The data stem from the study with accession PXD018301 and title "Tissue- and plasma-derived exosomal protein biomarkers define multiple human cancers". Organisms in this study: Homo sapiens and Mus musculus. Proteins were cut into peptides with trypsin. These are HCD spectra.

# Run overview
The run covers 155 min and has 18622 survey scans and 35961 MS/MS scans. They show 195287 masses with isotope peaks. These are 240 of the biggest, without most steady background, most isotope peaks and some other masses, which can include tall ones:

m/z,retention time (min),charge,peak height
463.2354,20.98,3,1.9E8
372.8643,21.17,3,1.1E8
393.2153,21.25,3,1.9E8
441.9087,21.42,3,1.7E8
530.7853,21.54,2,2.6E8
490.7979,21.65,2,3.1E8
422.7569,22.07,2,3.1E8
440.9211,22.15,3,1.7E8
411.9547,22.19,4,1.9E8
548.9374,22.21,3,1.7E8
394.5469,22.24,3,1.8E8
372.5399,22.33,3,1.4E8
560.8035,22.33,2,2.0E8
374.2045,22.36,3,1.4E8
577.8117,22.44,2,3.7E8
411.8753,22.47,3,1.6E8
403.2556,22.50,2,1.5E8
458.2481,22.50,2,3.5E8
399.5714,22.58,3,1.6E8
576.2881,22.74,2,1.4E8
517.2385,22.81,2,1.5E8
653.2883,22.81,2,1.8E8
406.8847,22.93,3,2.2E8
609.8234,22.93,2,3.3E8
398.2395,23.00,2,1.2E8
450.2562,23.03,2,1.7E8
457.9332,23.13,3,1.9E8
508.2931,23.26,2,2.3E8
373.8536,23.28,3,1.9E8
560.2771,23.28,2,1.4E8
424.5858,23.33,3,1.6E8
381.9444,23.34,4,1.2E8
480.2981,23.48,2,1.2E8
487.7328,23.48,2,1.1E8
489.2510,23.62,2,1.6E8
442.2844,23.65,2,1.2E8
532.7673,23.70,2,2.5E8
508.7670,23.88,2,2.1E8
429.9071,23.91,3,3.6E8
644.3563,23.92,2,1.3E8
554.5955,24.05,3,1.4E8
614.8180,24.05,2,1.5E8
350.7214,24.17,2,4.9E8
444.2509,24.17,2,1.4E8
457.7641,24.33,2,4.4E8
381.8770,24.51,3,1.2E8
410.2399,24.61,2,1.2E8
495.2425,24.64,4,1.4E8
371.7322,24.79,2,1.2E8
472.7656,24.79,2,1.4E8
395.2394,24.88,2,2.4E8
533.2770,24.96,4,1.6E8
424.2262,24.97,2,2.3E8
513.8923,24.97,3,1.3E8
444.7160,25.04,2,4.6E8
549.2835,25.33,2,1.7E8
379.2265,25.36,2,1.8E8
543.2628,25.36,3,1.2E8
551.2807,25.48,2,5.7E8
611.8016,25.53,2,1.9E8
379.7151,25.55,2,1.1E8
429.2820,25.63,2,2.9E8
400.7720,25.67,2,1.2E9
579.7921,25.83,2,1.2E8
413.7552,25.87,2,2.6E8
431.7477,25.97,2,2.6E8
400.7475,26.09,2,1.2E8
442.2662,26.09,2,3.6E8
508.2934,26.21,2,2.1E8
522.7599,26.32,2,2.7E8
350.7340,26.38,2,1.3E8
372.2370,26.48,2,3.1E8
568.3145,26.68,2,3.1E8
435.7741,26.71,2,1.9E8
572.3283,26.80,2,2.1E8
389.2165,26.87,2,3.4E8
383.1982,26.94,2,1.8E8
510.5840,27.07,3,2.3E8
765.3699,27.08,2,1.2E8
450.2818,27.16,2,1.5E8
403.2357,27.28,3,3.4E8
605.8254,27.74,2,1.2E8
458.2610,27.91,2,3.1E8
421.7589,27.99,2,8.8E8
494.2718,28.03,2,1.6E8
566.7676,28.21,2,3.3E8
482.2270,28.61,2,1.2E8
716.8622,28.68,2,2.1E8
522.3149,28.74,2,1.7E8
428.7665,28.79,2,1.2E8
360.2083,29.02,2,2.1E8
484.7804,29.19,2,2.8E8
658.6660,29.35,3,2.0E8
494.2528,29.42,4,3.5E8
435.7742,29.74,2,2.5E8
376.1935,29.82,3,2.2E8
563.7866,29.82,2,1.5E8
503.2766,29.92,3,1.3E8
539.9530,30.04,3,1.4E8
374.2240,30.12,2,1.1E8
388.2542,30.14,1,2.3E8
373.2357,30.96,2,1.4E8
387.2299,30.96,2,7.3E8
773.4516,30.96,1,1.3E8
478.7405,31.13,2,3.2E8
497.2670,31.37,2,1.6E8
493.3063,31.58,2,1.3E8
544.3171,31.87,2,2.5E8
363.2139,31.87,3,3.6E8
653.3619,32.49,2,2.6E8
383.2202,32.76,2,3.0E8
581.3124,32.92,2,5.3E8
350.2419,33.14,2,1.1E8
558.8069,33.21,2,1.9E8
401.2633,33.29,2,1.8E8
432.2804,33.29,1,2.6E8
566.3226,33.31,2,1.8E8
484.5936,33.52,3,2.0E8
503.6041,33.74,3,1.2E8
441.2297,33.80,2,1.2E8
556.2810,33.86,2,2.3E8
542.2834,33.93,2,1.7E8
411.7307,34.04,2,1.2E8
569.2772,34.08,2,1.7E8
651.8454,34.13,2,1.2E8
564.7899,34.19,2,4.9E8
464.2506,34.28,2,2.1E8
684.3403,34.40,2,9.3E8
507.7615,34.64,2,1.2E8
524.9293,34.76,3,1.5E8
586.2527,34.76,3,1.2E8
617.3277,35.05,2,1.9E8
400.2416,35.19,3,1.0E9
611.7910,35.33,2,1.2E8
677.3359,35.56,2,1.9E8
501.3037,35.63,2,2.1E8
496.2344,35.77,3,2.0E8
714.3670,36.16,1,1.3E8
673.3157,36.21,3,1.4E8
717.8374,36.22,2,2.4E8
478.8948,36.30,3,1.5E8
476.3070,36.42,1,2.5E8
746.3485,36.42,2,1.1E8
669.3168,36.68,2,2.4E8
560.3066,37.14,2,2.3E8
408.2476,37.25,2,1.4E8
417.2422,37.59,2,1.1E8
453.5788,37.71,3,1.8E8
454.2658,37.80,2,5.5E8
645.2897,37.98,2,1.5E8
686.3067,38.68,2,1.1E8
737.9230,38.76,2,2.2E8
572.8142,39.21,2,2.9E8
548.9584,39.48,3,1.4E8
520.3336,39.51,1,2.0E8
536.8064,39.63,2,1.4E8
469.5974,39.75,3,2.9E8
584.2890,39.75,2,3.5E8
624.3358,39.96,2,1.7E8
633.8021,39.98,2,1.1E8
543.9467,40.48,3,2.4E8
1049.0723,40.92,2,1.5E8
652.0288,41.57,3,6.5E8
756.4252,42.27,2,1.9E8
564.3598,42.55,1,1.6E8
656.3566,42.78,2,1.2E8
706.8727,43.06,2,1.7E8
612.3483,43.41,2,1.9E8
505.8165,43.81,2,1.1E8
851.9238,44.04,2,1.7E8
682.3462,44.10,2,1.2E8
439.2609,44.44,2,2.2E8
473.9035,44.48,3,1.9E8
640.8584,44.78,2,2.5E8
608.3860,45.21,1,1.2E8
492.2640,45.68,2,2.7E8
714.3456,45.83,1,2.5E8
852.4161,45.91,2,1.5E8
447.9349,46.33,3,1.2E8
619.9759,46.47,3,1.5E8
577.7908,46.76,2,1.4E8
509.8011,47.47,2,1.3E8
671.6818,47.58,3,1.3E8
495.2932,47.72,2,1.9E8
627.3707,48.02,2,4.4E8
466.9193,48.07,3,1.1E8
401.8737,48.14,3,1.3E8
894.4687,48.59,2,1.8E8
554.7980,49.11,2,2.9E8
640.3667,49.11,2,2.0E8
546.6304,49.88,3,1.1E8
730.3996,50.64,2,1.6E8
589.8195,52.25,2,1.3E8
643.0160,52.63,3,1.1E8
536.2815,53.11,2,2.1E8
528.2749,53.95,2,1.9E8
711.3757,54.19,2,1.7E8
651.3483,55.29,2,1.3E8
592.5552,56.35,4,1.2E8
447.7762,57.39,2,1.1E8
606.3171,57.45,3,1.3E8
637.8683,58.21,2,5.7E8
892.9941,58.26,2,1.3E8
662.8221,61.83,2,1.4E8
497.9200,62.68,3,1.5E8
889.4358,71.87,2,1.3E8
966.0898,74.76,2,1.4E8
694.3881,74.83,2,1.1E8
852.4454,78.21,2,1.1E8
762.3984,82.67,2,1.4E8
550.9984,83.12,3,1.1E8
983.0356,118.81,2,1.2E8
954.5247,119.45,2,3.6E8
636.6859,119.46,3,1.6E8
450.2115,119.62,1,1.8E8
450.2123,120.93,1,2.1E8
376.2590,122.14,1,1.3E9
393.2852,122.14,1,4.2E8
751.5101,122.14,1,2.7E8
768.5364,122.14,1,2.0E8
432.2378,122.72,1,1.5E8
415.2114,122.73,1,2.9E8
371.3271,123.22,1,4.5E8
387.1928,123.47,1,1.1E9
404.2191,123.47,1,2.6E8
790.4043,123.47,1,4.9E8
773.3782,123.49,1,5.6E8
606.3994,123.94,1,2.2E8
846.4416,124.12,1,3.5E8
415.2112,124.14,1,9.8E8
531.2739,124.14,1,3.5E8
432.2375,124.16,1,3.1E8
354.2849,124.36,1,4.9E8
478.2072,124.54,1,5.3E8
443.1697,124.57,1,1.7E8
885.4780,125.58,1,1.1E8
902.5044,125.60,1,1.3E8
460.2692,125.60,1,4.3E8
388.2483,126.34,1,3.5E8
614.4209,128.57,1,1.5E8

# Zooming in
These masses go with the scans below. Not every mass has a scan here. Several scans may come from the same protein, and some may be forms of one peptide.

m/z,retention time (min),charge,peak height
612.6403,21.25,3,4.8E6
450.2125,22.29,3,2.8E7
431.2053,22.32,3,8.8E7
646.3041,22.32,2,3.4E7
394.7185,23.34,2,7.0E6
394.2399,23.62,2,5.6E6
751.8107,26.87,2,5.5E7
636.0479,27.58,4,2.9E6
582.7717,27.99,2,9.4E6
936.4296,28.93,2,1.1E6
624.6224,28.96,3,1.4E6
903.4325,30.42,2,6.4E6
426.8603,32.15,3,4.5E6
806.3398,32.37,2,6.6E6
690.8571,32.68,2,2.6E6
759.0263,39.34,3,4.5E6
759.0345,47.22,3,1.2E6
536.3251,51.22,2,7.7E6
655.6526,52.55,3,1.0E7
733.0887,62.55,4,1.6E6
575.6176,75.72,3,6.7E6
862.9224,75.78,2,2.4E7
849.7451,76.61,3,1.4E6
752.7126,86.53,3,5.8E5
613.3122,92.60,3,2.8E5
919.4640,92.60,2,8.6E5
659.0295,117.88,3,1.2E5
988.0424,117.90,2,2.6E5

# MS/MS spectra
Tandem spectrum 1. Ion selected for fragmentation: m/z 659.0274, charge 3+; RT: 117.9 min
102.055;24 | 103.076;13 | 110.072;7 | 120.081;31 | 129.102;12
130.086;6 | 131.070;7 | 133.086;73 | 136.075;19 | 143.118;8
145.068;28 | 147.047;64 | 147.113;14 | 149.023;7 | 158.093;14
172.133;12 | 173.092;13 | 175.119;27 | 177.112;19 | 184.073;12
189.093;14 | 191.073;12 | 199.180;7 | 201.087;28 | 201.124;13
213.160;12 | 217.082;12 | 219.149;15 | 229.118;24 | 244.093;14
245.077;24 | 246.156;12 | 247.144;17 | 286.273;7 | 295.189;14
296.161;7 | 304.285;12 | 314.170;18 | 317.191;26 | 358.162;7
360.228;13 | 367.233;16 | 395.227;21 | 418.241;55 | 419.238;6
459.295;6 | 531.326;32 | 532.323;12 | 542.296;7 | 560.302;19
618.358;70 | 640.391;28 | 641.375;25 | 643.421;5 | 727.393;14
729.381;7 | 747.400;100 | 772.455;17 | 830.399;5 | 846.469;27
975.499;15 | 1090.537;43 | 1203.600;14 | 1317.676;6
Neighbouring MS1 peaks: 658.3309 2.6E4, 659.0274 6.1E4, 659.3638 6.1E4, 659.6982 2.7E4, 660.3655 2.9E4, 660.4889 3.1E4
Putative peptide: EALVFVLIDEVESLTAAR 99%
Source protein: Pachytene checkpoint protein 2 homolog (Trip13, Q3UA06)
Annotated peaks: y7+ at 747.400; y6+ at 618.358; y4+ at 418.241; y10+ at 1090.537; y5+ at 531.326; immonium F at 120.081; b2+ at 201.087; y1+ at 175.119; y8+ at 846.469; y3+ at 317.191; b6-H2O+ at 641.375; int. ID at 229.118; a1+ at 102.055; int. DE at 245.077; b4-H2O+ at 395.227; b5+ at 560.302; b3+ at 314.170; b7+ at 772.455; int. VF at 247.144; y9+ at 975.499; int. VF-CO at 219.149; y11+ at 1203.600; y1-NH3+ at 158.093; a2+ at 173.092; int. LVF at 360.228; int. SL at 201.124; int. LV at 213.160; int. ES at 217.082; y2+ at 246.156; b3-H2O+ at 296.161; b5-H2O+ at 542.296; y7-H2O+ at 729.381; int. IDE at 358.162; int. LVFV at 459.295

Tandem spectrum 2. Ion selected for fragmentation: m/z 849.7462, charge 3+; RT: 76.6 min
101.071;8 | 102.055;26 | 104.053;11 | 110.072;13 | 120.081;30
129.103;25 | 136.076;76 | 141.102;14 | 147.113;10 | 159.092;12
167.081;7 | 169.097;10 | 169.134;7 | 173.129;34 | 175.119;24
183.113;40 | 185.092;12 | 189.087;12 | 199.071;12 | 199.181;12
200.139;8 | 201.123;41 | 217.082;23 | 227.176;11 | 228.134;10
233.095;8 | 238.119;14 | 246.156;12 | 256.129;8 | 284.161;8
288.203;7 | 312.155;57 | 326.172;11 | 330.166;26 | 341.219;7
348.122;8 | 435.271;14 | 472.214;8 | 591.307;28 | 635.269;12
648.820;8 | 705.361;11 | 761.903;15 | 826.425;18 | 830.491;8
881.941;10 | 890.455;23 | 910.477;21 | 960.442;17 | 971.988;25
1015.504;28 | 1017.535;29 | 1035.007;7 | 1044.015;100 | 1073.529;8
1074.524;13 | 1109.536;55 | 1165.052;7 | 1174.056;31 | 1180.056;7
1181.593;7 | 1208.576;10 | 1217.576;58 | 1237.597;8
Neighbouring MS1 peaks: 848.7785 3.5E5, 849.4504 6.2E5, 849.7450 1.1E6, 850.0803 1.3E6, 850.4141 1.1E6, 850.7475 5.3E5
Putative peptide: ISEMGSYQELLDRDGAFAEFLR 99%
Source protein: Multidrug resistance-associated protein 1 (Abcc1, O35379)
Annotated peaks: y18++ at 1044.015; immonium Y at 136.076; y21++ at 1217.576; b3-H2O+ at 312.155; y19++ at 1109.536; b2+ at 201.123; b2-H2O+ at 183.113; a2+ at 173.129; y20++ at 1174.056; immonium F at 120.081; y17++ at 1015.504; y10++ at 591.307; immonium E at 102.055; b3+ at 330.166; y16++ at 971.988; y1+ at 175.119; int. SE at 217.082; y15++ at 890.455; y8+ at 910.477; y14++ at 826.425; y13++ at 761.903; y3+ at 435.271; int. SE-H2O at 199.071; int. SE-CO at 189.087; int. LL-CO at 199.181; y12++ at 705.361; immonium M at 104.053; int. LL at 227.176; y21-H2O++ at 1208.576; y15-NH3++ at 881.941; y11++ at 648.820; immonium Q at 101.071; int. SEM at 348.122; y18-H2O++ at 1035.007; y20-H2O++ at 1165.052; y2+ at 288.203

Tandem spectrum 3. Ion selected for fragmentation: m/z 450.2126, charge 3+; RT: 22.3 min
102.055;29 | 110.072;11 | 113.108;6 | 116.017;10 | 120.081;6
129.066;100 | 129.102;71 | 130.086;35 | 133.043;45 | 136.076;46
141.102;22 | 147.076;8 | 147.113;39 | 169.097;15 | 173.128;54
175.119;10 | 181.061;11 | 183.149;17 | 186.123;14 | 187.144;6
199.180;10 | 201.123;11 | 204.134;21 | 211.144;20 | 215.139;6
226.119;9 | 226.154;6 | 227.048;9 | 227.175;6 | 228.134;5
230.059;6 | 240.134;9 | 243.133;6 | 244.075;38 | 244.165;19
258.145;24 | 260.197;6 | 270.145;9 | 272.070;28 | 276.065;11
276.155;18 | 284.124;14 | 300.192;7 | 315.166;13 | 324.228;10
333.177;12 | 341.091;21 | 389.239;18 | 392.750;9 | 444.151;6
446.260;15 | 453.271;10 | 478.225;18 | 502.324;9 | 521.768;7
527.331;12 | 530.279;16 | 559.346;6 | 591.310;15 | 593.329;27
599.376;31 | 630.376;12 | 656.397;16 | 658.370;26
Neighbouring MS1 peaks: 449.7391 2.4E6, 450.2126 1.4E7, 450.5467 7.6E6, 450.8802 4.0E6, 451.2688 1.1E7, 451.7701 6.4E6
Putative peptide: EC(+57.02)C(+57.02)DK(+57.02)PLLEK 60%; else EC(+57.02)C(+57.02)DKPLLE(+57.02)K 10%
Source protein: Albumin (ALB, P02769, Bos taurus), a common contaminant, if the peptide is right
Annotated peaks, assuming the first: y1-H2O+ at 129.102; immonium C(cam) at 133.043; y1+ at 147.113; y1-NH3+ at 130.086; y5+ at 599.376; a1+ at 102.055; b2-H2O+ at 272.070; y2-H2O+ at 258.145; y3+ at 389.239; y2+ at 276.155; y8++ at 530.279; int. PLLE at 453.271; int. PLL at 324.228; y4+ at 502.324; y6++ at 392.750; y8-NH3++ at 521.768; y5++ at 300.192

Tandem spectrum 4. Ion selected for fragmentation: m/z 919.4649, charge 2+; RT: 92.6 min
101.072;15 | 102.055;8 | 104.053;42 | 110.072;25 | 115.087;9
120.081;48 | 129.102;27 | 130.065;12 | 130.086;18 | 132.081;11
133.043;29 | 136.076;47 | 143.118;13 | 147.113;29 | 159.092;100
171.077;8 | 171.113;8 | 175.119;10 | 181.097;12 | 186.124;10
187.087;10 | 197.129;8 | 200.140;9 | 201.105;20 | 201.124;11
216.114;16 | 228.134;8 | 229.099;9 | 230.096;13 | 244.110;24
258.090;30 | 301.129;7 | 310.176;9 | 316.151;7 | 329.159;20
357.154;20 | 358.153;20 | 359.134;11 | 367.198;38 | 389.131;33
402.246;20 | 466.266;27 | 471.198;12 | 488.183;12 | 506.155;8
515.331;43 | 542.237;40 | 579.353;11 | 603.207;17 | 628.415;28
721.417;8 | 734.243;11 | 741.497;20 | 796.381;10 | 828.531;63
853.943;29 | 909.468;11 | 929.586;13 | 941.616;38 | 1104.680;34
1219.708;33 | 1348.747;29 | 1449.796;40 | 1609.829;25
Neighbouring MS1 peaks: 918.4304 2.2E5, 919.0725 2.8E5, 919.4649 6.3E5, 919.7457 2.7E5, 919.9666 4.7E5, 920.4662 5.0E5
Putative peptide: MPC(+57.02)TEDYLSLILNRL 99%
Source protein: Albumin (ALB, P02769, Bos taurus), a common contaminant
Annotated peaks: y7+ at 828.531; immonium Y at 136.076; y4+ at 515.331; immonium M at 104.053; y12+ at 1449.796; y8+ at 941.616; y9+ at 1104.680; y10+ at 1219.708; b3+ at 389.131; int. PC(+57.02) at 258.090; immonium C(cam) at 133.043; y14++ at 853.943; y11+ at 1348.747; y5+ at 628.415; y13+ at 1609.829; y3+ at 402.246; a2+ at 201.105; y6+ at 741.497; int. PC(+57.02)TED at 603.207; int. PC(+57.02)-CO at 230.096; int. PC(+57.02)TE at 488.183; int. LS at 201.124; b6+ at 734.243; b2+ at 229.099; int. LN-CO at 200.140; int. LN at 228.134; int. C(+57.02)TED at 506.155; immonium E at 102.055

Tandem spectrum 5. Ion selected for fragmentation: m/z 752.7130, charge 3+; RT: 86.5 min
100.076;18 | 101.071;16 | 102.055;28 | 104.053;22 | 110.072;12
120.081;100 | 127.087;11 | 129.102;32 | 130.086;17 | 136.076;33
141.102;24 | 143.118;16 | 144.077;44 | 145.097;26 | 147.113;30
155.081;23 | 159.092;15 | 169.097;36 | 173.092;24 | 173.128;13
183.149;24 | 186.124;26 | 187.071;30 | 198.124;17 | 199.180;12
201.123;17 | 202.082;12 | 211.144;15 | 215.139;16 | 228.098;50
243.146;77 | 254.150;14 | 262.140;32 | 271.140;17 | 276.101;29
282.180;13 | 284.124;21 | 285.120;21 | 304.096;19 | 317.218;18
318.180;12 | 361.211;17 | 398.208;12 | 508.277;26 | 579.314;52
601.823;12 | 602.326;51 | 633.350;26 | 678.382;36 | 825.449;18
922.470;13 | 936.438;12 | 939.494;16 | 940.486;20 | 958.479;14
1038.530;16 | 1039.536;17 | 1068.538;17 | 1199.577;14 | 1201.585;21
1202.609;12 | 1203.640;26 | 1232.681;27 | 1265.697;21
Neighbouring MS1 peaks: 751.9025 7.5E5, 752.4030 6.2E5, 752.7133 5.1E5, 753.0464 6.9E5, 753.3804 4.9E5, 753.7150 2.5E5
Putative peptide: ATEEQLK(+57.02)TVMENFVAFVDK 35%; else ATEE(+57.02)QLKTVMENFVAFVDK 30%
Source protein: Albumin (ALB, P02769, Bos taurus), a common contaminant, if the peptide is right
Annotated peaks, assuming the first: immonium F at 120.081; y5+ at 579.314; y6+ at 678.382; y2+ at 262.140; y1-H2O+ at 129.102; y1+ at 147.113; immonium E at 102.055; y4+ at 508.277; a2+ at 145.097; b2+ at 173.092; b2-H2O+ at 155.081; immonium M at 104.053; b3-H2O+ at 284.124; y7+ at 825.449; y9+ at 1068.538; y3+ at 361.211; b9-H2O+ at 1039.536; y1-NH3+ at 130.086; immonium Q at 101.071; y8+ at 939.494; y10+ at 1199.577; b8+ at 958.479; y8-NH3+ at 922.470; int. FVA at 318.180

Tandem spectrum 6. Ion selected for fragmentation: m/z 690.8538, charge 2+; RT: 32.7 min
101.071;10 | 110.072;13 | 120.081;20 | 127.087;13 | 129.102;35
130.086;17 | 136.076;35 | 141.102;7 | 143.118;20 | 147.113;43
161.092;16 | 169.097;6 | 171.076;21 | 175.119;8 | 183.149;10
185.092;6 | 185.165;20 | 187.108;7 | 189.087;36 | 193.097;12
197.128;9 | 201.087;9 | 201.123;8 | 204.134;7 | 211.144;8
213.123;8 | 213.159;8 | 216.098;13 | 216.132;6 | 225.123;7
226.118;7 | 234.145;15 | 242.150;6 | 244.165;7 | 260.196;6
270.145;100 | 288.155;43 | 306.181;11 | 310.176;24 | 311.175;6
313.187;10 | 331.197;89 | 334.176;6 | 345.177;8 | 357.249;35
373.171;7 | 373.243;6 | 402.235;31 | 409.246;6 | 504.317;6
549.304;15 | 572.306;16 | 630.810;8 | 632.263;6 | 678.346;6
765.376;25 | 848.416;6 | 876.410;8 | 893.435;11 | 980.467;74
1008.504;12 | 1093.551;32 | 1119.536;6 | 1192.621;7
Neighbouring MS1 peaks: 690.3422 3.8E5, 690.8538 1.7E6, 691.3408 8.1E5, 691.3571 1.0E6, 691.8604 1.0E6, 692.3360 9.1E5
Putative peptide: TSVISQSEFAPSK 99%
Source protein: Anillin (Anln, Q8K298)
Annotated peaks: b3-H2O+ at 270.145; y3+ at 331.197; y9+ at 980.467; y1+ at 147.113; b3+ at 288.155; b2+ at 189.087; y1-H2O+ at 129.102; y10+ at 1093.551; y4+ at 402.235; y7+ at 765.376; b2-H2O+ at 171.076; immonium F at 120.081; int. VI-CO at 185.165; y1-NH3+ at 130.086; a2+ at 161.092; y5+ at 549.304; y2+ at 234.145; int. SQ at 216.098; y8+ at 893.435; immonium Q at 101.071; y3-H2O+ at 313.187; int. IS at 201.123; int. VI at 213.159; y8-NH3+ at 876.410; int. AP-CO at 141.102; y11+ at 1192.621; int. SV at 187.108; y2-H2O+ at 216.132; int. AP at 169.097; y6+ at 678.346; int. PS at 185.092

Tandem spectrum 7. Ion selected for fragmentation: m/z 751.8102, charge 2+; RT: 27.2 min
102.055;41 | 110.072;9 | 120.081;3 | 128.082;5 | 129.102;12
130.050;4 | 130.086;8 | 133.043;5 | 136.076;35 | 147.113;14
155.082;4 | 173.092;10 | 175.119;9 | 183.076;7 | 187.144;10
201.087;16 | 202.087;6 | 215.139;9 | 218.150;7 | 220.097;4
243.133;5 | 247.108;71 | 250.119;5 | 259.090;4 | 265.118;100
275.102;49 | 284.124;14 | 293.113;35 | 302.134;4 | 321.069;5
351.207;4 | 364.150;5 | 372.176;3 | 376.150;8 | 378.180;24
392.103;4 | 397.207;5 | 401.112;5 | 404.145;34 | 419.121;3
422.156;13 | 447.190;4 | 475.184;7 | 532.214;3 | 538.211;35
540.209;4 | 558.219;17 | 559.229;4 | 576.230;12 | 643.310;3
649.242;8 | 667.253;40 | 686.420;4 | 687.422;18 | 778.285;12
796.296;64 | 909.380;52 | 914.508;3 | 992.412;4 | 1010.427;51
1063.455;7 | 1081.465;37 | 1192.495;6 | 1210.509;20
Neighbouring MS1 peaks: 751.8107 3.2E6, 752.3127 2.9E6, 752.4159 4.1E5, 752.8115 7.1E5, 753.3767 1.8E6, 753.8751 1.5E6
Putative peptide: EYEATLEEC(+57.02)C(+57.02)AK 99%
Source protein: Albumin (ALB, P02769, Bos taurus), a common contaminant
Annotated peaks: a2+ at 265.118; y6+ at 796.296; y7+ at 909.380; y8+ at 1010.427; b2-H2O+ at 275.102; a1+ at 102.055; y5+ at 667.253; y9+ at 1081.465; b2+ at 293.113; immonium Y at 136.076; y4+ at 538.211; b3-H2O+ at 404.145; y3+ at 378.180; y10+ at 1210.509; int. EA at 201.087; y1+ at 147.113; int. EAT-H2O at 284.124; b3+ at 422.156; y6-H2O+ at 778.285; y1-H2O+ at 129.102; b5-H2O+ at 576.230; int. TL-CO at 187.144; int. AT at 173.092; int. TL at 215.139; y5-H2O+ at 649.242; y1-NH3+ at 130.086; b4-H2O+ at 475.184; y2+ at 218.150; y9-H2O+ at 1063.455; int. EA-H2O at 183.076; y10-H2O+ at 1192.495; immonium C(cam) at 133.043; int. LE at 243.133; int. YEA at 364.150; int. C(+57.02)C(+57.02) at 321.069; int. EEC(+57.02)-H2O at 401.112; y8-H2O+ at 992.412; int. EAT at 302.134; int. AT-H2O at 155.082; int. C(+57.02)C(+57.02)A at 392.103; int. EE at 259.090; int. EEC(+57.02) at 419.121; int. LEE at 372.176

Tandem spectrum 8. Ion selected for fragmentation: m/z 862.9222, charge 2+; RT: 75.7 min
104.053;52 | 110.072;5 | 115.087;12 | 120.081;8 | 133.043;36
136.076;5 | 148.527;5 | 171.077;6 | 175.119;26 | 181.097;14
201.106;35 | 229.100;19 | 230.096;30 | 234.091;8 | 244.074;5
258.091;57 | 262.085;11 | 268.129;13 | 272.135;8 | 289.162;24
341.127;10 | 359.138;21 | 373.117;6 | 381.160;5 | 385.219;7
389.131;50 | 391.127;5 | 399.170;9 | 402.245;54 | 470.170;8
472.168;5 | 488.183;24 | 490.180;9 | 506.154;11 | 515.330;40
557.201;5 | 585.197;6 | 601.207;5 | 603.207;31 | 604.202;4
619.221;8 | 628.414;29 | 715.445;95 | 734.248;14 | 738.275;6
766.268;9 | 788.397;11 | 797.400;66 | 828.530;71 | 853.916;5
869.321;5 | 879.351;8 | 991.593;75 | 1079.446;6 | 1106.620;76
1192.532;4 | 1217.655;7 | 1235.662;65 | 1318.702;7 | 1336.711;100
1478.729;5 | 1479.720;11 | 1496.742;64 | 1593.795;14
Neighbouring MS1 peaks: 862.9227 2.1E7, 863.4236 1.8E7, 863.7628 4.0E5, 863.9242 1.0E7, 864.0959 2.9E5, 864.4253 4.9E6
Against scan 4, the neutral mass is about 113.09 Da lighter. Shared peaks include that scan's b2+, b3+ and b6+. Shifted by that mass: scan 4's y3+ to 289.162 (y2+ here), y4+ to 402.245 (y3+ here), y5+ to 515.330 (y4+ here), y6+ to 628.414 (y5+ here), y7+ to 715.445 (y6+ here).
Putative peptide: MPC(+57.02)TEDYLSLILNR 99%
Source protein: Albumin (ALB, P02769, Bos taurus), a common contaminant
Annotated peaks: y11+ at 1336.711; y6+ at 715.445; y9+ at 1106.620; y8+ at 991.593; y7+ at 828.530; y13++ at 797.400; y10+ at 1235.662; y12+ at 1496.742; int. PC(+57.02) at 258.091; y3+ at 402.245; immonium M at 104.053; b3+ at 389.131; y4+ at 515.330; immonium C(cam) at 133.043; a2+ at 201.106; int. PC(+57.02)TED at 603.207; int. PC(+57.02)-CO at 230.096; y5+ at 628.414; y1+ at 175.119; y2+ at 289.162; int. PC(+57.02)TE at 488.183; int. PC(+57.02)T at 359.138; b2+ at 229.100; b6+ at 734.248; y13+ at 1593.795; y13-H2O++ at 788.397; int. C(+57.02)TED at 506.154; int. C(+57.02)T at 262.085; y12-NH3+ at 1479.720; int. PC(+57.02)T-H2O at 341.127; b4+ at 490.180; int. PC(+57.02)TEDY at 766.268; b5+ at 619.221; int. C(+57.02)T-CO at 234.091; y2-NH3+ at 272.135; y3-NH3+ at 385.219; y10-H2O+ at 1217.655; y11-H2O+ at 1318.702; int. C(+57.02)TE-H2O at 373.117; immonium Y at 136.076; int. C(+57.02)TE at 391.127; b5-H2O+ at 601.207; y12-H2O+ at 1478.729; int. C(+57.02)T-H2O at 244.074; b4-H2O+ at 472.168; precursor-H2O++ at 853.916

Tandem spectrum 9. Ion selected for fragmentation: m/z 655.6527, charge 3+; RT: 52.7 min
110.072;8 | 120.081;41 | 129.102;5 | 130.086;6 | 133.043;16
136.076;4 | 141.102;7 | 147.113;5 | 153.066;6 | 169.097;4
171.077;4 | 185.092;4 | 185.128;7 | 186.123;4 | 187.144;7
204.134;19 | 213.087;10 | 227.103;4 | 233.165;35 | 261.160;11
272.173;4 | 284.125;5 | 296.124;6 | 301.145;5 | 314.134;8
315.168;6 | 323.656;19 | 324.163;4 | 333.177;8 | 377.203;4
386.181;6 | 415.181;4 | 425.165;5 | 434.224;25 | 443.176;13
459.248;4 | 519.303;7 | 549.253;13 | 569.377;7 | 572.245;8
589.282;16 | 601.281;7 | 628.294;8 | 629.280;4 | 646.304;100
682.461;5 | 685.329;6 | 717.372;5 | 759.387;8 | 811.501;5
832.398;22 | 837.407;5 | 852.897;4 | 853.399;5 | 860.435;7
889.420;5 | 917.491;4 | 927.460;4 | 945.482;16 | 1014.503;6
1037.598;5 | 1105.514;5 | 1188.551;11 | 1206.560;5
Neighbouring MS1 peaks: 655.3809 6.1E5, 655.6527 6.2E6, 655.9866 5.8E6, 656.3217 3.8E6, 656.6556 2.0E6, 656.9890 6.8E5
Putative peptide: LFTFHADIC(+57.02)TLPDTE(+57.02)K 70%
Source protein: Albumin (ALB, P02769, Bos taurus), a common contaminant, if the peptide is right
Annotated peaks: y5+ at 646.304; immonium F at 120.081; a2+ at 233.165; y3+ at 434.224; b7+ at 832.398; y5++ at 323.656; immonium C(cam) at 133.043; b8+ at 945.482; y4+ at 549.253; b10-H2O+ at 1188.551; b2+ at 261.160; int. PD at 213.087; y5-H2O+ at 628.294; y2+ at 333.177; immonium H at 110.072; int. PDT at 314.134; y6+ at 759.387; y7+ at 860.435; y1-NH3+ at 130.086; int. PDT-H2O at 296.124; y2-H2O+ at 315.168; int. TFH at 386.181; b10+ at 1206.560; b6+ at 717.372; b9+ at 1105.514; y14++ isotope at 853.399; y1-H2O+ at 129.102; y1+ at 147.113; int. PD-CO at 185.092; y14++ at 852.897; a8+ at 917.491; y5-NH3+ at 629.280

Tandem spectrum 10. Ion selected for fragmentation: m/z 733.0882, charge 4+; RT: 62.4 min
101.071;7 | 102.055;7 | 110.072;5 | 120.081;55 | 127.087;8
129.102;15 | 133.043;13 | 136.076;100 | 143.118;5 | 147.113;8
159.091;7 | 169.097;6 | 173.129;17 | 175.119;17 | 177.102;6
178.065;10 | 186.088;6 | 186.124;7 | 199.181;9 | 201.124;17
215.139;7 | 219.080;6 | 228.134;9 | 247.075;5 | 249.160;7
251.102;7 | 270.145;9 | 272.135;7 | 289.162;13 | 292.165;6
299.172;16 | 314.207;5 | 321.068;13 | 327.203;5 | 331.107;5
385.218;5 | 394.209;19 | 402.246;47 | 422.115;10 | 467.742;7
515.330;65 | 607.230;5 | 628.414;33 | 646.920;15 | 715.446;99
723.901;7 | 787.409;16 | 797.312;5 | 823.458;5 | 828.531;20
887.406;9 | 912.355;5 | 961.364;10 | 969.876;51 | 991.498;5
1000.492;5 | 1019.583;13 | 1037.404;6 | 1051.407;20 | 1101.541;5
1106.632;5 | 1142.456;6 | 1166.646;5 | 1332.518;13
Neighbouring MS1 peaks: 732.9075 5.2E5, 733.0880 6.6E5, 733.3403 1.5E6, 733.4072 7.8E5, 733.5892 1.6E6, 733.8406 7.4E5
Putative peptide: C(+57.02)C(+57.02)TK(+57.02)PESERMPC(+57.02)TEDYLSLILNR 50%; else C(+57.02)C(+57.02)TKPE(+57.02)SERMPC(+57.02)TEDYLSLILNR 5%; else C(+57.02)C(+57.02)TKPESE(+57.02)RMPC(+57.02)TEDYLSLILNR 5%; else C(+57.02)C(+57.02)TKPESERM(+57.02)PC(+57.02)TEDYLSLILNR 5%
Source protein: Albumin (ALB, P02769, Bos taurus), a common contaminant, if the peptide is right
Annotated peaks, assuming the first: immonium Y at 136.076; y6+ at 715.446; y4+ at 515.330; b15++ at 969.876; y3+ at 402.246; y5+ at 628.414; y7+ at 828.531; b16++ at 1051.407; int. LS at 201.124; y1+ at 175.119; int. LS-CO at 173.129; b15+++ at 646.920; b2+ at 321.068; a1+ at 133.043; y2+ at 289.162; b15-NH3++ at 961.364; b3+ at 422.115; int. LN at 228.134; y2-NH3+ at 272.135; immonium E at 102.055; b18-H2O++ at 1142.456; b4+ at 607.230; b12++ at 797.312; y3-NH3+ at 385.218; int. LSL at 314.207; b14++ at 912.355

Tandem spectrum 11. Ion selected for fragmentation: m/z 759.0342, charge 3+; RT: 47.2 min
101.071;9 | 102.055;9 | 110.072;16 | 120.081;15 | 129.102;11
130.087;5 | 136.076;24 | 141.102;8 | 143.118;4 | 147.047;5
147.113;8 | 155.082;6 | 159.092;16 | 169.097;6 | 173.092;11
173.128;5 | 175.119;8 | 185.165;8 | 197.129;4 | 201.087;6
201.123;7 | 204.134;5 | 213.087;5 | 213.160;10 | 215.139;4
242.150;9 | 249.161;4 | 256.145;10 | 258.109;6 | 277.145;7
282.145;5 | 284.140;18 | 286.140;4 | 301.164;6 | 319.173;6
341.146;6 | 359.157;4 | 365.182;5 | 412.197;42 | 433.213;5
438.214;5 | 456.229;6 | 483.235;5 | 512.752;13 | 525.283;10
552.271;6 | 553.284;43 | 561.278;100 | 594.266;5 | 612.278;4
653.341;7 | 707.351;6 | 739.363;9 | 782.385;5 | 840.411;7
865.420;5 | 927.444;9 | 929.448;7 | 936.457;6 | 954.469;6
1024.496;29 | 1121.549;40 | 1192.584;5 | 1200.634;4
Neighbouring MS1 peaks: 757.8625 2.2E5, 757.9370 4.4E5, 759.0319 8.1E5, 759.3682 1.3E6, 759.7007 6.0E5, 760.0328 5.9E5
Putative peptide: EAPWQIQETAPPSTWPHSGR 99%
Source protein: Multidrug resistance-associated protein 1 (Abcc1, O35379)
Annotated peaks: y10++ at 561.278; y5+ at 553.284; y7-NH3++ at 412.197; y10+ at 1121.549; y9+ at 1024.496; int. PW at 284.140; immonium H at 110.072; immonium W at 159.092; y9++ at 512.752; a2+ at 173.092; int. PWQI at 525.283; int. PW-CO at 256.145; y6+ at 739.363; a1+ at 102.055; int. QI at 242.150; immonium Q at 101.071; y8+ at 927.444; y1+ at 175.119; int. AP-CO at 141.102; y5++ at 277.145; int. PWQIQ at 653.341; y7+ at 840.411; y3-H2O+ at 301.164; b6-H2O+ at 707.351; y4+ at 456.229; int. QE at 258.109; int. AP at 169.097; y3+ at 319.173; int. QET-H2O at 341.146; y10-H2O++ at 552.271; b2+ at 201.087; int. APWQ at 483.235; b5-H2O+ at 594.266; int. PWQIQE at 782.385; int. PPS at 282.145; y11+ at 1192.584; int. QET at 359.157; int. PST at 286.140; b5+ at 612.278

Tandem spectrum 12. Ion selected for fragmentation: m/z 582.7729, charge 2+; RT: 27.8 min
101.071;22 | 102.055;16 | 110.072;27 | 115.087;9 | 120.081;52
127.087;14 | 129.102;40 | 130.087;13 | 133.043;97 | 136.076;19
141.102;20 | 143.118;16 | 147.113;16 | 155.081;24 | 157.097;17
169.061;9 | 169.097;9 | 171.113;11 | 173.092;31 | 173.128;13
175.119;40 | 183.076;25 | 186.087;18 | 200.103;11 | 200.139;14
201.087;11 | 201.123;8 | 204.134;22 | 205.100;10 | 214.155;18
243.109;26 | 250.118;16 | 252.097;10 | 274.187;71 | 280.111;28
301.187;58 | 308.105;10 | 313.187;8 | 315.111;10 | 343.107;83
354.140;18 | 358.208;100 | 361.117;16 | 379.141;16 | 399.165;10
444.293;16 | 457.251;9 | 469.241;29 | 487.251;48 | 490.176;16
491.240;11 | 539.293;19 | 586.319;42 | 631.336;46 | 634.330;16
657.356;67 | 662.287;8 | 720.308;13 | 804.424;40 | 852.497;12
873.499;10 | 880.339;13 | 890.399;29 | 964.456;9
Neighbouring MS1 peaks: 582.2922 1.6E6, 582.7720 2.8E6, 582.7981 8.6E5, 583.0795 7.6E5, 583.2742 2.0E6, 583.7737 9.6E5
Putative peptide: EAC(+57.02)FAVE(+57.02)GPK 30%
Source protein: Albumin (ALB, P02769, Bos taurus), a common contaminant, if the peptide is right
Annotated peaks: immonium C(cam) at 133.043; b3-H2O+ at 343.107; y6+ at 657.356; y3+ at 301.187; immonium F at 120.081; y4+ at 487.251; y5+ at 586.319; y7+ at 804.424; y1-H2O+ at 129.102; a2+ at 173.092; y4-H2O+ at 469.241; b2-H2O+ at 183.076; int. AC(+57.02)F at 379.141; b4-H2O+ at 490.176; b3+ at 361.117; a1+ at 102.055; y1+ at 147.113; y1-NH3+ at 130.087; b2+ at 201.087; y8+ at 964.456

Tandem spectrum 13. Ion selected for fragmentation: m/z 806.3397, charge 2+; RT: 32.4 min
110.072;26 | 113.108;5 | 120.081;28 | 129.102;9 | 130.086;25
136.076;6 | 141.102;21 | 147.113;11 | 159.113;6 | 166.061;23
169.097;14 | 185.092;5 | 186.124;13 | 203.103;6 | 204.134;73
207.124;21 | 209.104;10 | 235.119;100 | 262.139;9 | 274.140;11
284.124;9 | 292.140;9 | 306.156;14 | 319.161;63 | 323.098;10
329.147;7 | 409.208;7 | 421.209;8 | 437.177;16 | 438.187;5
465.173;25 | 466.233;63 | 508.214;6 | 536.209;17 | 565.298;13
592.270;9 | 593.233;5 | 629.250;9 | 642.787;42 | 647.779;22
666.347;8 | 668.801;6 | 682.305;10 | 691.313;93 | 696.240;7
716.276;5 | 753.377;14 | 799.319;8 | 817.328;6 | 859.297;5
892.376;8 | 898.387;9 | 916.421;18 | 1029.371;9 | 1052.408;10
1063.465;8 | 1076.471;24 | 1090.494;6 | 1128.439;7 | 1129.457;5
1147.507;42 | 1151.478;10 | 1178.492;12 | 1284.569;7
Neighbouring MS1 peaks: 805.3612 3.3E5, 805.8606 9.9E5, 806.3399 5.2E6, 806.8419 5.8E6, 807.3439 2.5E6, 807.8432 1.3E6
Putative peptide: DDPHAC(+57.02)YSTVFD(+57.02)K 65%; else DDPHAC(+57.02)YSTVFDK(+57.02) 10%
Source protein: Albumin (ALB, P02769, Bos taurus), a common contaminant, if the peptide is right
Annotated peaks, assuming the first: int. PH at 235.119; y11++ at 691.313; y3+ at 466.233; y2+ at 319.161; y9+ at 1147.507; y10++ at 642.787; immonium F at 120.081; immonium H at 110.072; y1-NH3+ at 130.086; b4+ at 465.173; y8+ at 1076.471; int. PH-CO at 207.124; b5+ at 536.209; a4+ at 437.177; int. PHA at 306.156; y6+ at 753.377; y4+ at 565.298; y1+ at 147.113; int. HA at 209.104; y11-H2O++ at 682.305; y1-H2O+ at 129.102; int. PHAC(+57.02)Y at 629.250; b9-H2O+ at 1029.371; y5+ at 666.347; y10+ at 1284.569; b6+ at 696.240; b10-H2O+ at 1128.439; immonium Y at 136.076; a5+ at 508.214; b7+ at 859.297

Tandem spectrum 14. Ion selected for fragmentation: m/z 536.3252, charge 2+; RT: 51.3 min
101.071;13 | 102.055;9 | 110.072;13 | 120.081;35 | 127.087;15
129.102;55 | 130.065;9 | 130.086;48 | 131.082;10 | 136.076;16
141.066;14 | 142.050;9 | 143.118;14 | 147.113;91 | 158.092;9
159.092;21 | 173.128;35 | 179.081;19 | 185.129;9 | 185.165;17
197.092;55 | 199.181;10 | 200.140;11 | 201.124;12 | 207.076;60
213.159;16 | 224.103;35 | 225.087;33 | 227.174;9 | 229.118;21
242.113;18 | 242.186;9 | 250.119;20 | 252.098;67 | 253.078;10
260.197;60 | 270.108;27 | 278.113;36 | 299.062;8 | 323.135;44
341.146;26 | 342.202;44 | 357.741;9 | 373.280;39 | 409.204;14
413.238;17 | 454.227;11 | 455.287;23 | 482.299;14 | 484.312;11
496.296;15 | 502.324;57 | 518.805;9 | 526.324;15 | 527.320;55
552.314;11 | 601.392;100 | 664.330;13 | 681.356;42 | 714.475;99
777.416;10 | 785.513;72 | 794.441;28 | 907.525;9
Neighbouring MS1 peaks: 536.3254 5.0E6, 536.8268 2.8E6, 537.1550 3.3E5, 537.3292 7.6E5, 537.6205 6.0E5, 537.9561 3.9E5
Putative peptide: no reliable match

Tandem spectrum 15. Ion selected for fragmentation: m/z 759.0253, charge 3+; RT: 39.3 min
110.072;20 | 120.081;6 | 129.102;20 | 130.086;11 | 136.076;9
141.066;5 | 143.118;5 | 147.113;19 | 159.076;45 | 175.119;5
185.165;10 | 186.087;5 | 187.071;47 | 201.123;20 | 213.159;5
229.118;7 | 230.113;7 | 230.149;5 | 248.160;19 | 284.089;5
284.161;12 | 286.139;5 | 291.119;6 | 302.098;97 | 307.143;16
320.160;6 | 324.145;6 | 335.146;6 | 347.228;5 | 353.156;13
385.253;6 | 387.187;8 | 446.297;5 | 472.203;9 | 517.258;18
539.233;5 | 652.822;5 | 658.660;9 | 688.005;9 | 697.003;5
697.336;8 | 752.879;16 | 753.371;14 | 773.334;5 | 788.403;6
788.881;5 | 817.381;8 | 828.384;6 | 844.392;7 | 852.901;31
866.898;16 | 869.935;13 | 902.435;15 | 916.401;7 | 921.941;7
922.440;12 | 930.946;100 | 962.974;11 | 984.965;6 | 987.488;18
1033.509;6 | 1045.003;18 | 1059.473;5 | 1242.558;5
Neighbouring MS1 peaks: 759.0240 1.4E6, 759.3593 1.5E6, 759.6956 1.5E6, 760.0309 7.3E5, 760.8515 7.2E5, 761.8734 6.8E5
Putative peptide: DADIGVAEAERDAGIREAEC(+57.02)K 99%
Source protein: Flotillin-2 (Flot2, Q60634)
Annotated peaks: y17++ at 930.946; b3+ at 302.098; b2+ at 187.071; a2+ at 159.076; y15++ at 852.901; y1-H2O+ at 129.102; int. DI-CO at 201.123; y1+ at 147.113; y18++ at 987.488; y19++ at 1045.003; y9++ at 517.258; y2+ at 307.143; y16++ at 902.435; y17-NH3++ at 922.440; y1-NH3+ at 130.086; b5+ at 472.203; y18+++ at 658.660; y19+++ isotope at 697.336; y14++ at 817.381; y17-H2O++ at 921.941; y15-NH3++ at 844.392; int. DI at 229.118; b19++ at 984.965; y9+ at 1033.509; b12+ at 1242.558; b3-H2O+ at 284.089; y19+++ at 697.003; int. DIG at 286.139; y11++ at 652.822

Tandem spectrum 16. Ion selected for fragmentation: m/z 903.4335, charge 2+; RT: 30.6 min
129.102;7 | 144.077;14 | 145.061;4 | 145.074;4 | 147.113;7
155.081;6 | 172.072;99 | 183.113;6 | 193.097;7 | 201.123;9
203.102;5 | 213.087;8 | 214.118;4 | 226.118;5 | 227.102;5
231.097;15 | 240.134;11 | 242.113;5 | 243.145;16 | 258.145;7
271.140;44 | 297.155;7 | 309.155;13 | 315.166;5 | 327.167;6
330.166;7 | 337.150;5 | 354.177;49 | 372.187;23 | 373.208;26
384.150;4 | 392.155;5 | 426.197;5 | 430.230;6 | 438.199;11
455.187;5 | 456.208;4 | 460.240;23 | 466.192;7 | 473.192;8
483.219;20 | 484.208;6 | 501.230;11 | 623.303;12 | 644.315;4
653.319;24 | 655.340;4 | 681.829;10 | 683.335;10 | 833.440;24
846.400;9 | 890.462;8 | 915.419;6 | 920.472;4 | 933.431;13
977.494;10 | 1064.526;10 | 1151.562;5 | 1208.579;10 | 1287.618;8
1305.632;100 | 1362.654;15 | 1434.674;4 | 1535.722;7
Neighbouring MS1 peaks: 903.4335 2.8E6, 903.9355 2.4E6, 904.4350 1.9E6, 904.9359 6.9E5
Putative peptide: no reliable match

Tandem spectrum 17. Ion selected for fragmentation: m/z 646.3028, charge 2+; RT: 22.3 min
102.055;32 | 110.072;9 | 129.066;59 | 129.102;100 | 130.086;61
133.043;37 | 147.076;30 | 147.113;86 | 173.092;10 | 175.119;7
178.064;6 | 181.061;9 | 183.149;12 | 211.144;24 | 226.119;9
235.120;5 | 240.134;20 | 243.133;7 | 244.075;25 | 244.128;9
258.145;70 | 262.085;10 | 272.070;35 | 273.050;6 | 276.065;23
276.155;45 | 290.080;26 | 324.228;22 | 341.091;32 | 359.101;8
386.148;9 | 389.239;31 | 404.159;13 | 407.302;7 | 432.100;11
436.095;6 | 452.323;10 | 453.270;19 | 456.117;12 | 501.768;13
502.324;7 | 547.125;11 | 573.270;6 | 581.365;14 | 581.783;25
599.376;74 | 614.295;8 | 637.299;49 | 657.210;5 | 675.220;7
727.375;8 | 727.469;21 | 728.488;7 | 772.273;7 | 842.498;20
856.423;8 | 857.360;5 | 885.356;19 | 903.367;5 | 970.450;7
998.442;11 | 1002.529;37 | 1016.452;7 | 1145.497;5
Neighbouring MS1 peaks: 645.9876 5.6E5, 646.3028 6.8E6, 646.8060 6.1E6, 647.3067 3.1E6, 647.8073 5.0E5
Putative peptide: EC(+57.02)C(+57.02)DKPLLEK 99%
Source protein: Albumin (ALB, P02769, Bos taurus), a common contaminant
Annotated peaks: y1-H2O+ at 129.102; y1+ at 147.113; y5+ at 599.376; y2-H2O+ at 258.145; y1-NH3+ at 130.086; precursor-H2O++ at 637.299; y2+ at 276.155; immonium C(cam) at 133.043; y8+ at 1002.529; b2-H2O+ at 272.070; a1+ at 102.055; y3+ at 389.239; b2+ at 290.080; y9++ at 581.783; int. PL at 211.144; int. C(+57.02)D at 276.065; int. PLL at 324.228; y6+ at 727.469; y7+ at 842.498; int. PLLE at 453.270; b7-H2O+ at 885.356; y5-H2O+ at 581.365; y8++ at 501.768; int. C(+57.02)DK at 404.159; int. PL-CO at 183.149; b3-H2O+ at 432.100; b4-H2O+ at 547.125; b8-H2O+ at 998.442; a2+ at 262.085; int. KPLL at 452.323; int. DK at 244.128; b6-H2O+ at 772.273; b8+ at 1016.452; int. LE at 243.133; b5-H2O+ at 675.220; y4+ at 502.324; int. C(+57.02)C(+57.02)D at 436.095; y9-NH3++ at 573.270; b7+ at 903.367; b9+ at 1145.497

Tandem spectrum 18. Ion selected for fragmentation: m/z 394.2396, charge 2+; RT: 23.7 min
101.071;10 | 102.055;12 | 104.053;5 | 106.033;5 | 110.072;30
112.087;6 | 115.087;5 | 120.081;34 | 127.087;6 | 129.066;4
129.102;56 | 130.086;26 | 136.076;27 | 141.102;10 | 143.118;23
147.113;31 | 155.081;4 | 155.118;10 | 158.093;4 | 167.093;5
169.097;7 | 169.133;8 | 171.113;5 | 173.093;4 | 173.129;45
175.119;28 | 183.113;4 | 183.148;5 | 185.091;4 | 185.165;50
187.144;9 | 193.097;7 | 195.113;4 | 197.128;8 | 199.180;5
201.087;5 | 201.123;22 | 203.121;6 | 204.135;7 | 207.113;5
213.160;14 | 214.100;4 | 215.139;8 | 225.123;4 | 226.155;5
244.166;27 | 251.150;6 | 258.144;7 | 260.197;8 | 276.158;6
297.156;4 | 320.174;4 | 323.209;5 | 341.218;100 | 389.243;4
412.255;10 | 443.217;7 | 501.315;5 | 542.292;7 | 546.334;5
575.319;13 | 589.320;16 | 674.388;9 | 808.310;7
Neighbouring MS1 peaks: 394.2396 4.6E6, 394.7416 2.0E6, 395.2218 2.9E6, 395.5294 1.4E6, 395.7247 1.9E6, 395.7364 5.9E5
Putative peptide: IVYAPPK 99%
Source protein: Multidrug resistance-associated protein 1 (Abcc1, O35379)
Annotated peaks: y3+ at 341.218; y1-H2O+ at 129.102; a2+ at 185.165; y1+ at 147.113; immonium Y at 136.076; y2+ at 244.166; y1-NH3+ at 130.086; b2+ at 213.160; y5+ at 575.319; y4+ at 412.255; y6+ at 674.388; y2-H2O+ at 226.155; y3-H2O+ at 323.209

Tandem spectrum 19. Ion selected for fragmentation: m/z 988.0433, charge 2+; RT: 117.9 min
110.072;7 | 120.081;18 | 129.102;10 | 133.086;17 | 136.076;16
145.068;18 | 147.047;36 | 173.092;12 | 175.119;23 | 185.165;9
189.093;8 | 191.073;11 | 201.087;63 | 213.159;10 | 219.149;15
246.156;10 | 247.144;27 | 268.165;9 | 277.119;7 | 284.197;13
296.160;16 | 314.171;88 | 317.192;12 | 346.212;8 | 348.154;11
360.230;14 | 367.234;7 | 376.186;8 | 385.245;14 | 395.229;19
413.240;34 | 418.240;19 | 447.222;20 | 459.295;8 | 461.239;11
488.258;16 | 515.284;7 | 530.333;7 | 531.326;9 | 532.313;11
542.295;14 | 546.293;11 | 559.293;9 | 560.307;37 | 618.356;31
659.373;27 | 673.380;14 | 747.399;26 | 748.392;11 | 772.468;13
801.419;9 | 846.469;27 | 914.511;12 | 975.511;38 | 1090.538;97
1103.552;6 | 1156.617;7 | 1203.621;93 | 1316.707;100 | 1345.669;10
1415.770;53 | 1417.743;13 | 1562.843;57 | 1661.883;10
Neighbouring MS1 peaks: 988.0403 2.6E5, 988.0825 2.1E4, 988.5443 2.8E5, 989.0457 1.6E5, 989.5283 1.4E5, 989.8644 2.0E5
Same neutral mass as scan 1, at another charge and at about the same time. Recurring here: that scan's y4+, y5+, y6+, y7+, y8+, y9+, y10+ and y11+.
Putative peptide: EALVFVLIDEVESLTAAR 99%
Source protein: Pachytene checkpoint protein 2 homolog (Trip13, Q3UA06)
Annotated peaks: y12+ at 1316.707; y10+ at 1090.538; y11+ at 1203.621; b3+ at 314.171; b2+ at 201.087; y14+ at 1562.843; y13+ at 1415.770; y9+ at 975.511; b5+ at 560.307; b4+ at 413.240; y6+ at 618.356; int. VF at 247.144; b6+ at 659.373; y8+ at 846.469; y7+ at 747.399; y1+ at 175.119; y4+ at 418.240; b4-H2O+ at 395.229; immonium F at 120.081; y9++ at 488.258; b3-H2O+ at 296.160; int. VF-CO at 219.149; a4+ at 385.245; int. LVF at 360.230; b5-H2O+ at 542.295; int. ALV at 284.197; a2+ at 173.092; y17-H2O++ at 914.511; y3+ at 317.192; a5+ at 532.313; int. LV at 213.159; y2+ at 246.156; int. LV-CO at 185.165; y5+ at 531.326; int. VFV at 346.212; int. LVFV at 459.295

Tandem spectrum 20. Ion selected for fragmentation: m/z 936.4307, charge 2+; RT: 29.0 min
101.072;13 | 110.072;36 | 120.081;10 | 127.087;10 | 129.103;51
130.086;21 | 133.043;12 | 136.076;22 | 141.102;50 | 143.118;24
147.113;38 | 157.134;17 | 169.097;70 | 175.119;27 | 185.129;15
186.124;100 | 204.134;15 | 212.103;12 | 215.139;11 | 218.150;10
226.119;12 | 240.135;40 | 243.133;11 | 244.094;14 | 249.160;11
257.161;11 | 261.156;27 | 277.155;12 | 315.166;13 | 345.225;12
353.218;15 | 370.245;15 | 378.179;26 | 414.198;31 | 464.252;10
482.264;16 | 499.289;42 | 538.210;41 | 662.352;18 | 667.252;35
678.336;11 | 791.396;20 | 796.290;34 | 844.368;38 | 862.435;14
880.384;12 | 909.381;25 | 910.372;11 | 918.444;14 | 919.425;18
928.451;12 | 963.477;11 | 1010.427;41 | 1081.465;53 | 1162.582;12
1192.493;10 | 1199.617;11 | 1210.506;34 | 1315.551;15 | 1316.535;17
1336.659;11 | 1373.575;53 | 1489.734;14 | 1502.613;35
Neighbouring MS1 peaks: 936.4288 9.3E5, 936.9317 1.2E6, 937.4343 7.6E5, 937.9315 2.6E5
Against scan 7, the neutral mass is about 369.24 Da heavier. The peaks in common include that scan's y3+, y4+, y5+, y6+, y7+, y8+, y9+ and y10+. Moved by the same mass: scan 7's b2+ to 662.352 (b5+ here), b3+ to 791.396 (b6+ here).
Putative peptide: LAK(+57.02)EYEATLEEC(+57.02)C(+57.02)AK 90%
Source protein: Albumin (ALB, P02769, Bos taurus), a common contaminant
Annotated peaks: y9+ at 1081.465; y11+ at 1373.575; y1-H2O+ at 129.103; b4+ at 499.289; y8+ at 1010.427; y4+ at 538.210; y13++ at 844.368; y1+ at 147.113; y5+ at 667.252; y12+ at 1502.613; y6+ at 796.290; y10+ at 1210.506; y3+ at 378.179; y7+ at 909.381; immonium Y at 136.076; y1-NH3+ at 130.086; b6+ at 791.396; b5+ at 662.352; a2+ at 157.134; b4-NH3+ at 482.264; b2+ at 185.129; b3+ at 370.245; b3-NH3+ at 353.218; b7+ at 862.435; int. K(+57.02)E at 315.166; immonium C(cam) at 133.043; int. LE at 243.133; int. TL at 215.139; b8+ at 963.477; int. AK(+57.02) at 257.161; y2+ at 218.150; y10-H2O+ at 1192.493

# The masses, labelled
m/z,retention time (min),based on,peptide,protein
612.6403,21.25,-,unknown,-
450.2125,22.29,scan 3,EC(+57.02)C(+57.02)DK(+57.02)PLLEK (uncertain),"ALB of Bos taurus, a contaminant, if the peptide is right"
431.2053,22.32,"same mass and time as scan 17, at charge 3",EC(+57.02)C(+57.02)DKPLLEK,"ALB of Bos taurus, a contaminant"
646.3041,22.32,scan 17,EC(+57.02)C(+57.02)DKPLLEK,"ALB of Bos taurus, a contaminant"
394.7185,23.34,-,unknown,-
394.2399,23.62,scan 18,IVYAPPK,Abcc1
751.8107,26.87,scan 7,EYEATLEEC(+57.02)C(+57.02)AK,"ALB of Bos taurus, a contaminant"
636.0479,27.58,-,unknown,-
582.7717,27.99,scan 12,EAC(+57.02)FAVE(+57.02)GPK (only a guess),"ALB of Bos taurus, a contaminant, if the peptide is right"
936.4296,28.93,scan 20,LAK(+57.02)EYEATLEEC(+57.02)C(+57.02)AK,"ALB of Bos taurus, a contaminant"
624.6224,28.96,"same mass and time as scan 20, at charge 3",LAK(+57.02)EYEATLEEC(+57.02)C(+57.02)AK,"ALB of Bos taurus, a contaminant"
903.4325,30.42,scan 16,unknown,-
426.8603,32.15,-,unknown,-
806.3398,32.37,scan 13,DDPHAC(+57.02)YSTVFD(+57.02)K (uncertain),"ALB of Bos taurus, a contaminant, if the peptide is right"
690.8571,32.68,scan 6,TSVISQSEFAPSK,Anln
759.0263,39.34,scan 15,DADIGVAEAERDAGIREAEC(+57.02)K,Flot2
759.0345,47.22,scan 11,EAPWQIQETAPPSTWPHSGR,Abcc1
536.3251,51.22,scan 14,unknown,-
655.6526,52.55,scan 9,LFTFHADIC(+57.02)TLPDTE(+57.02)K (uncertain),"ALB of Bos taurus, a contaminant, if the peptide is right"
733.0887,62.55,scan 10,C(+57.02)C(+57.02)TK(+57.02)PESERMPC(+57.02)TEDYLSLILNR (only a guess),"ALB of Bos taurus, a contaminant, if the peptide is right"
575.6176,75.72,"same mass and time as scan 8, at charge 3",MPC(+57.02)TEDYLSLILNR,"ALB of Bos taurus, a contaminant"
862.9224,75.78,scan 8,MPC(+57.02)TEDYLSLILNR,"ALB of Bos taurus, a contaminant"
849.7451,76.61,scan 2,ISEMGSYQELLDRDGAFAEFLR,Abcc1
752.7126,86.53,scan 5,ATEEQLK(+57.02)TVMENFVAFVDK (only a guess),"ALB of Bos taurus, a contaminant, if the peptide is right"
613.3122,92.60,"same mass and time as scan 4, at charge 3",MPC(+57.02)TEDYLSLILNRL,"ALB of Bos taurus, a contaminant"
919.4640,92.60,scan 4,MPC(+57.02)TEDYLSLILNRL,"ALB of Bos taurus, a contaminant"
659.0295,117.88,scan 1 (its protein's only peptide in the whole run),EALVFVLIDEVESLTAAR,Trip13 (rests on one peptide)
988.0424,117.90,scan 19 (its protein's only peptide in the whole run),EALVFVLIDEVESLTAAR,Trip13 (rests on one peptide)

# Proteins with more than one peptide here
- Scans 2, 11 and 18: 3 peptides of Multidrug resistance-associated protein 1 (Abcc1, O35379). These scans cover residues 275-281, 846-867 and 1270-1289 of its 1528 residues.
- Scans 4, 7, 8, 17 and 20: 5 peptides of Albumin (ALB, P02769, Bos taurus), a common contaminant. These scans cover residues 300-309, 372-386 and 469-483 of its 607 residues. Scans 3, 5, 9, 10, 12 and 13 may belong here too.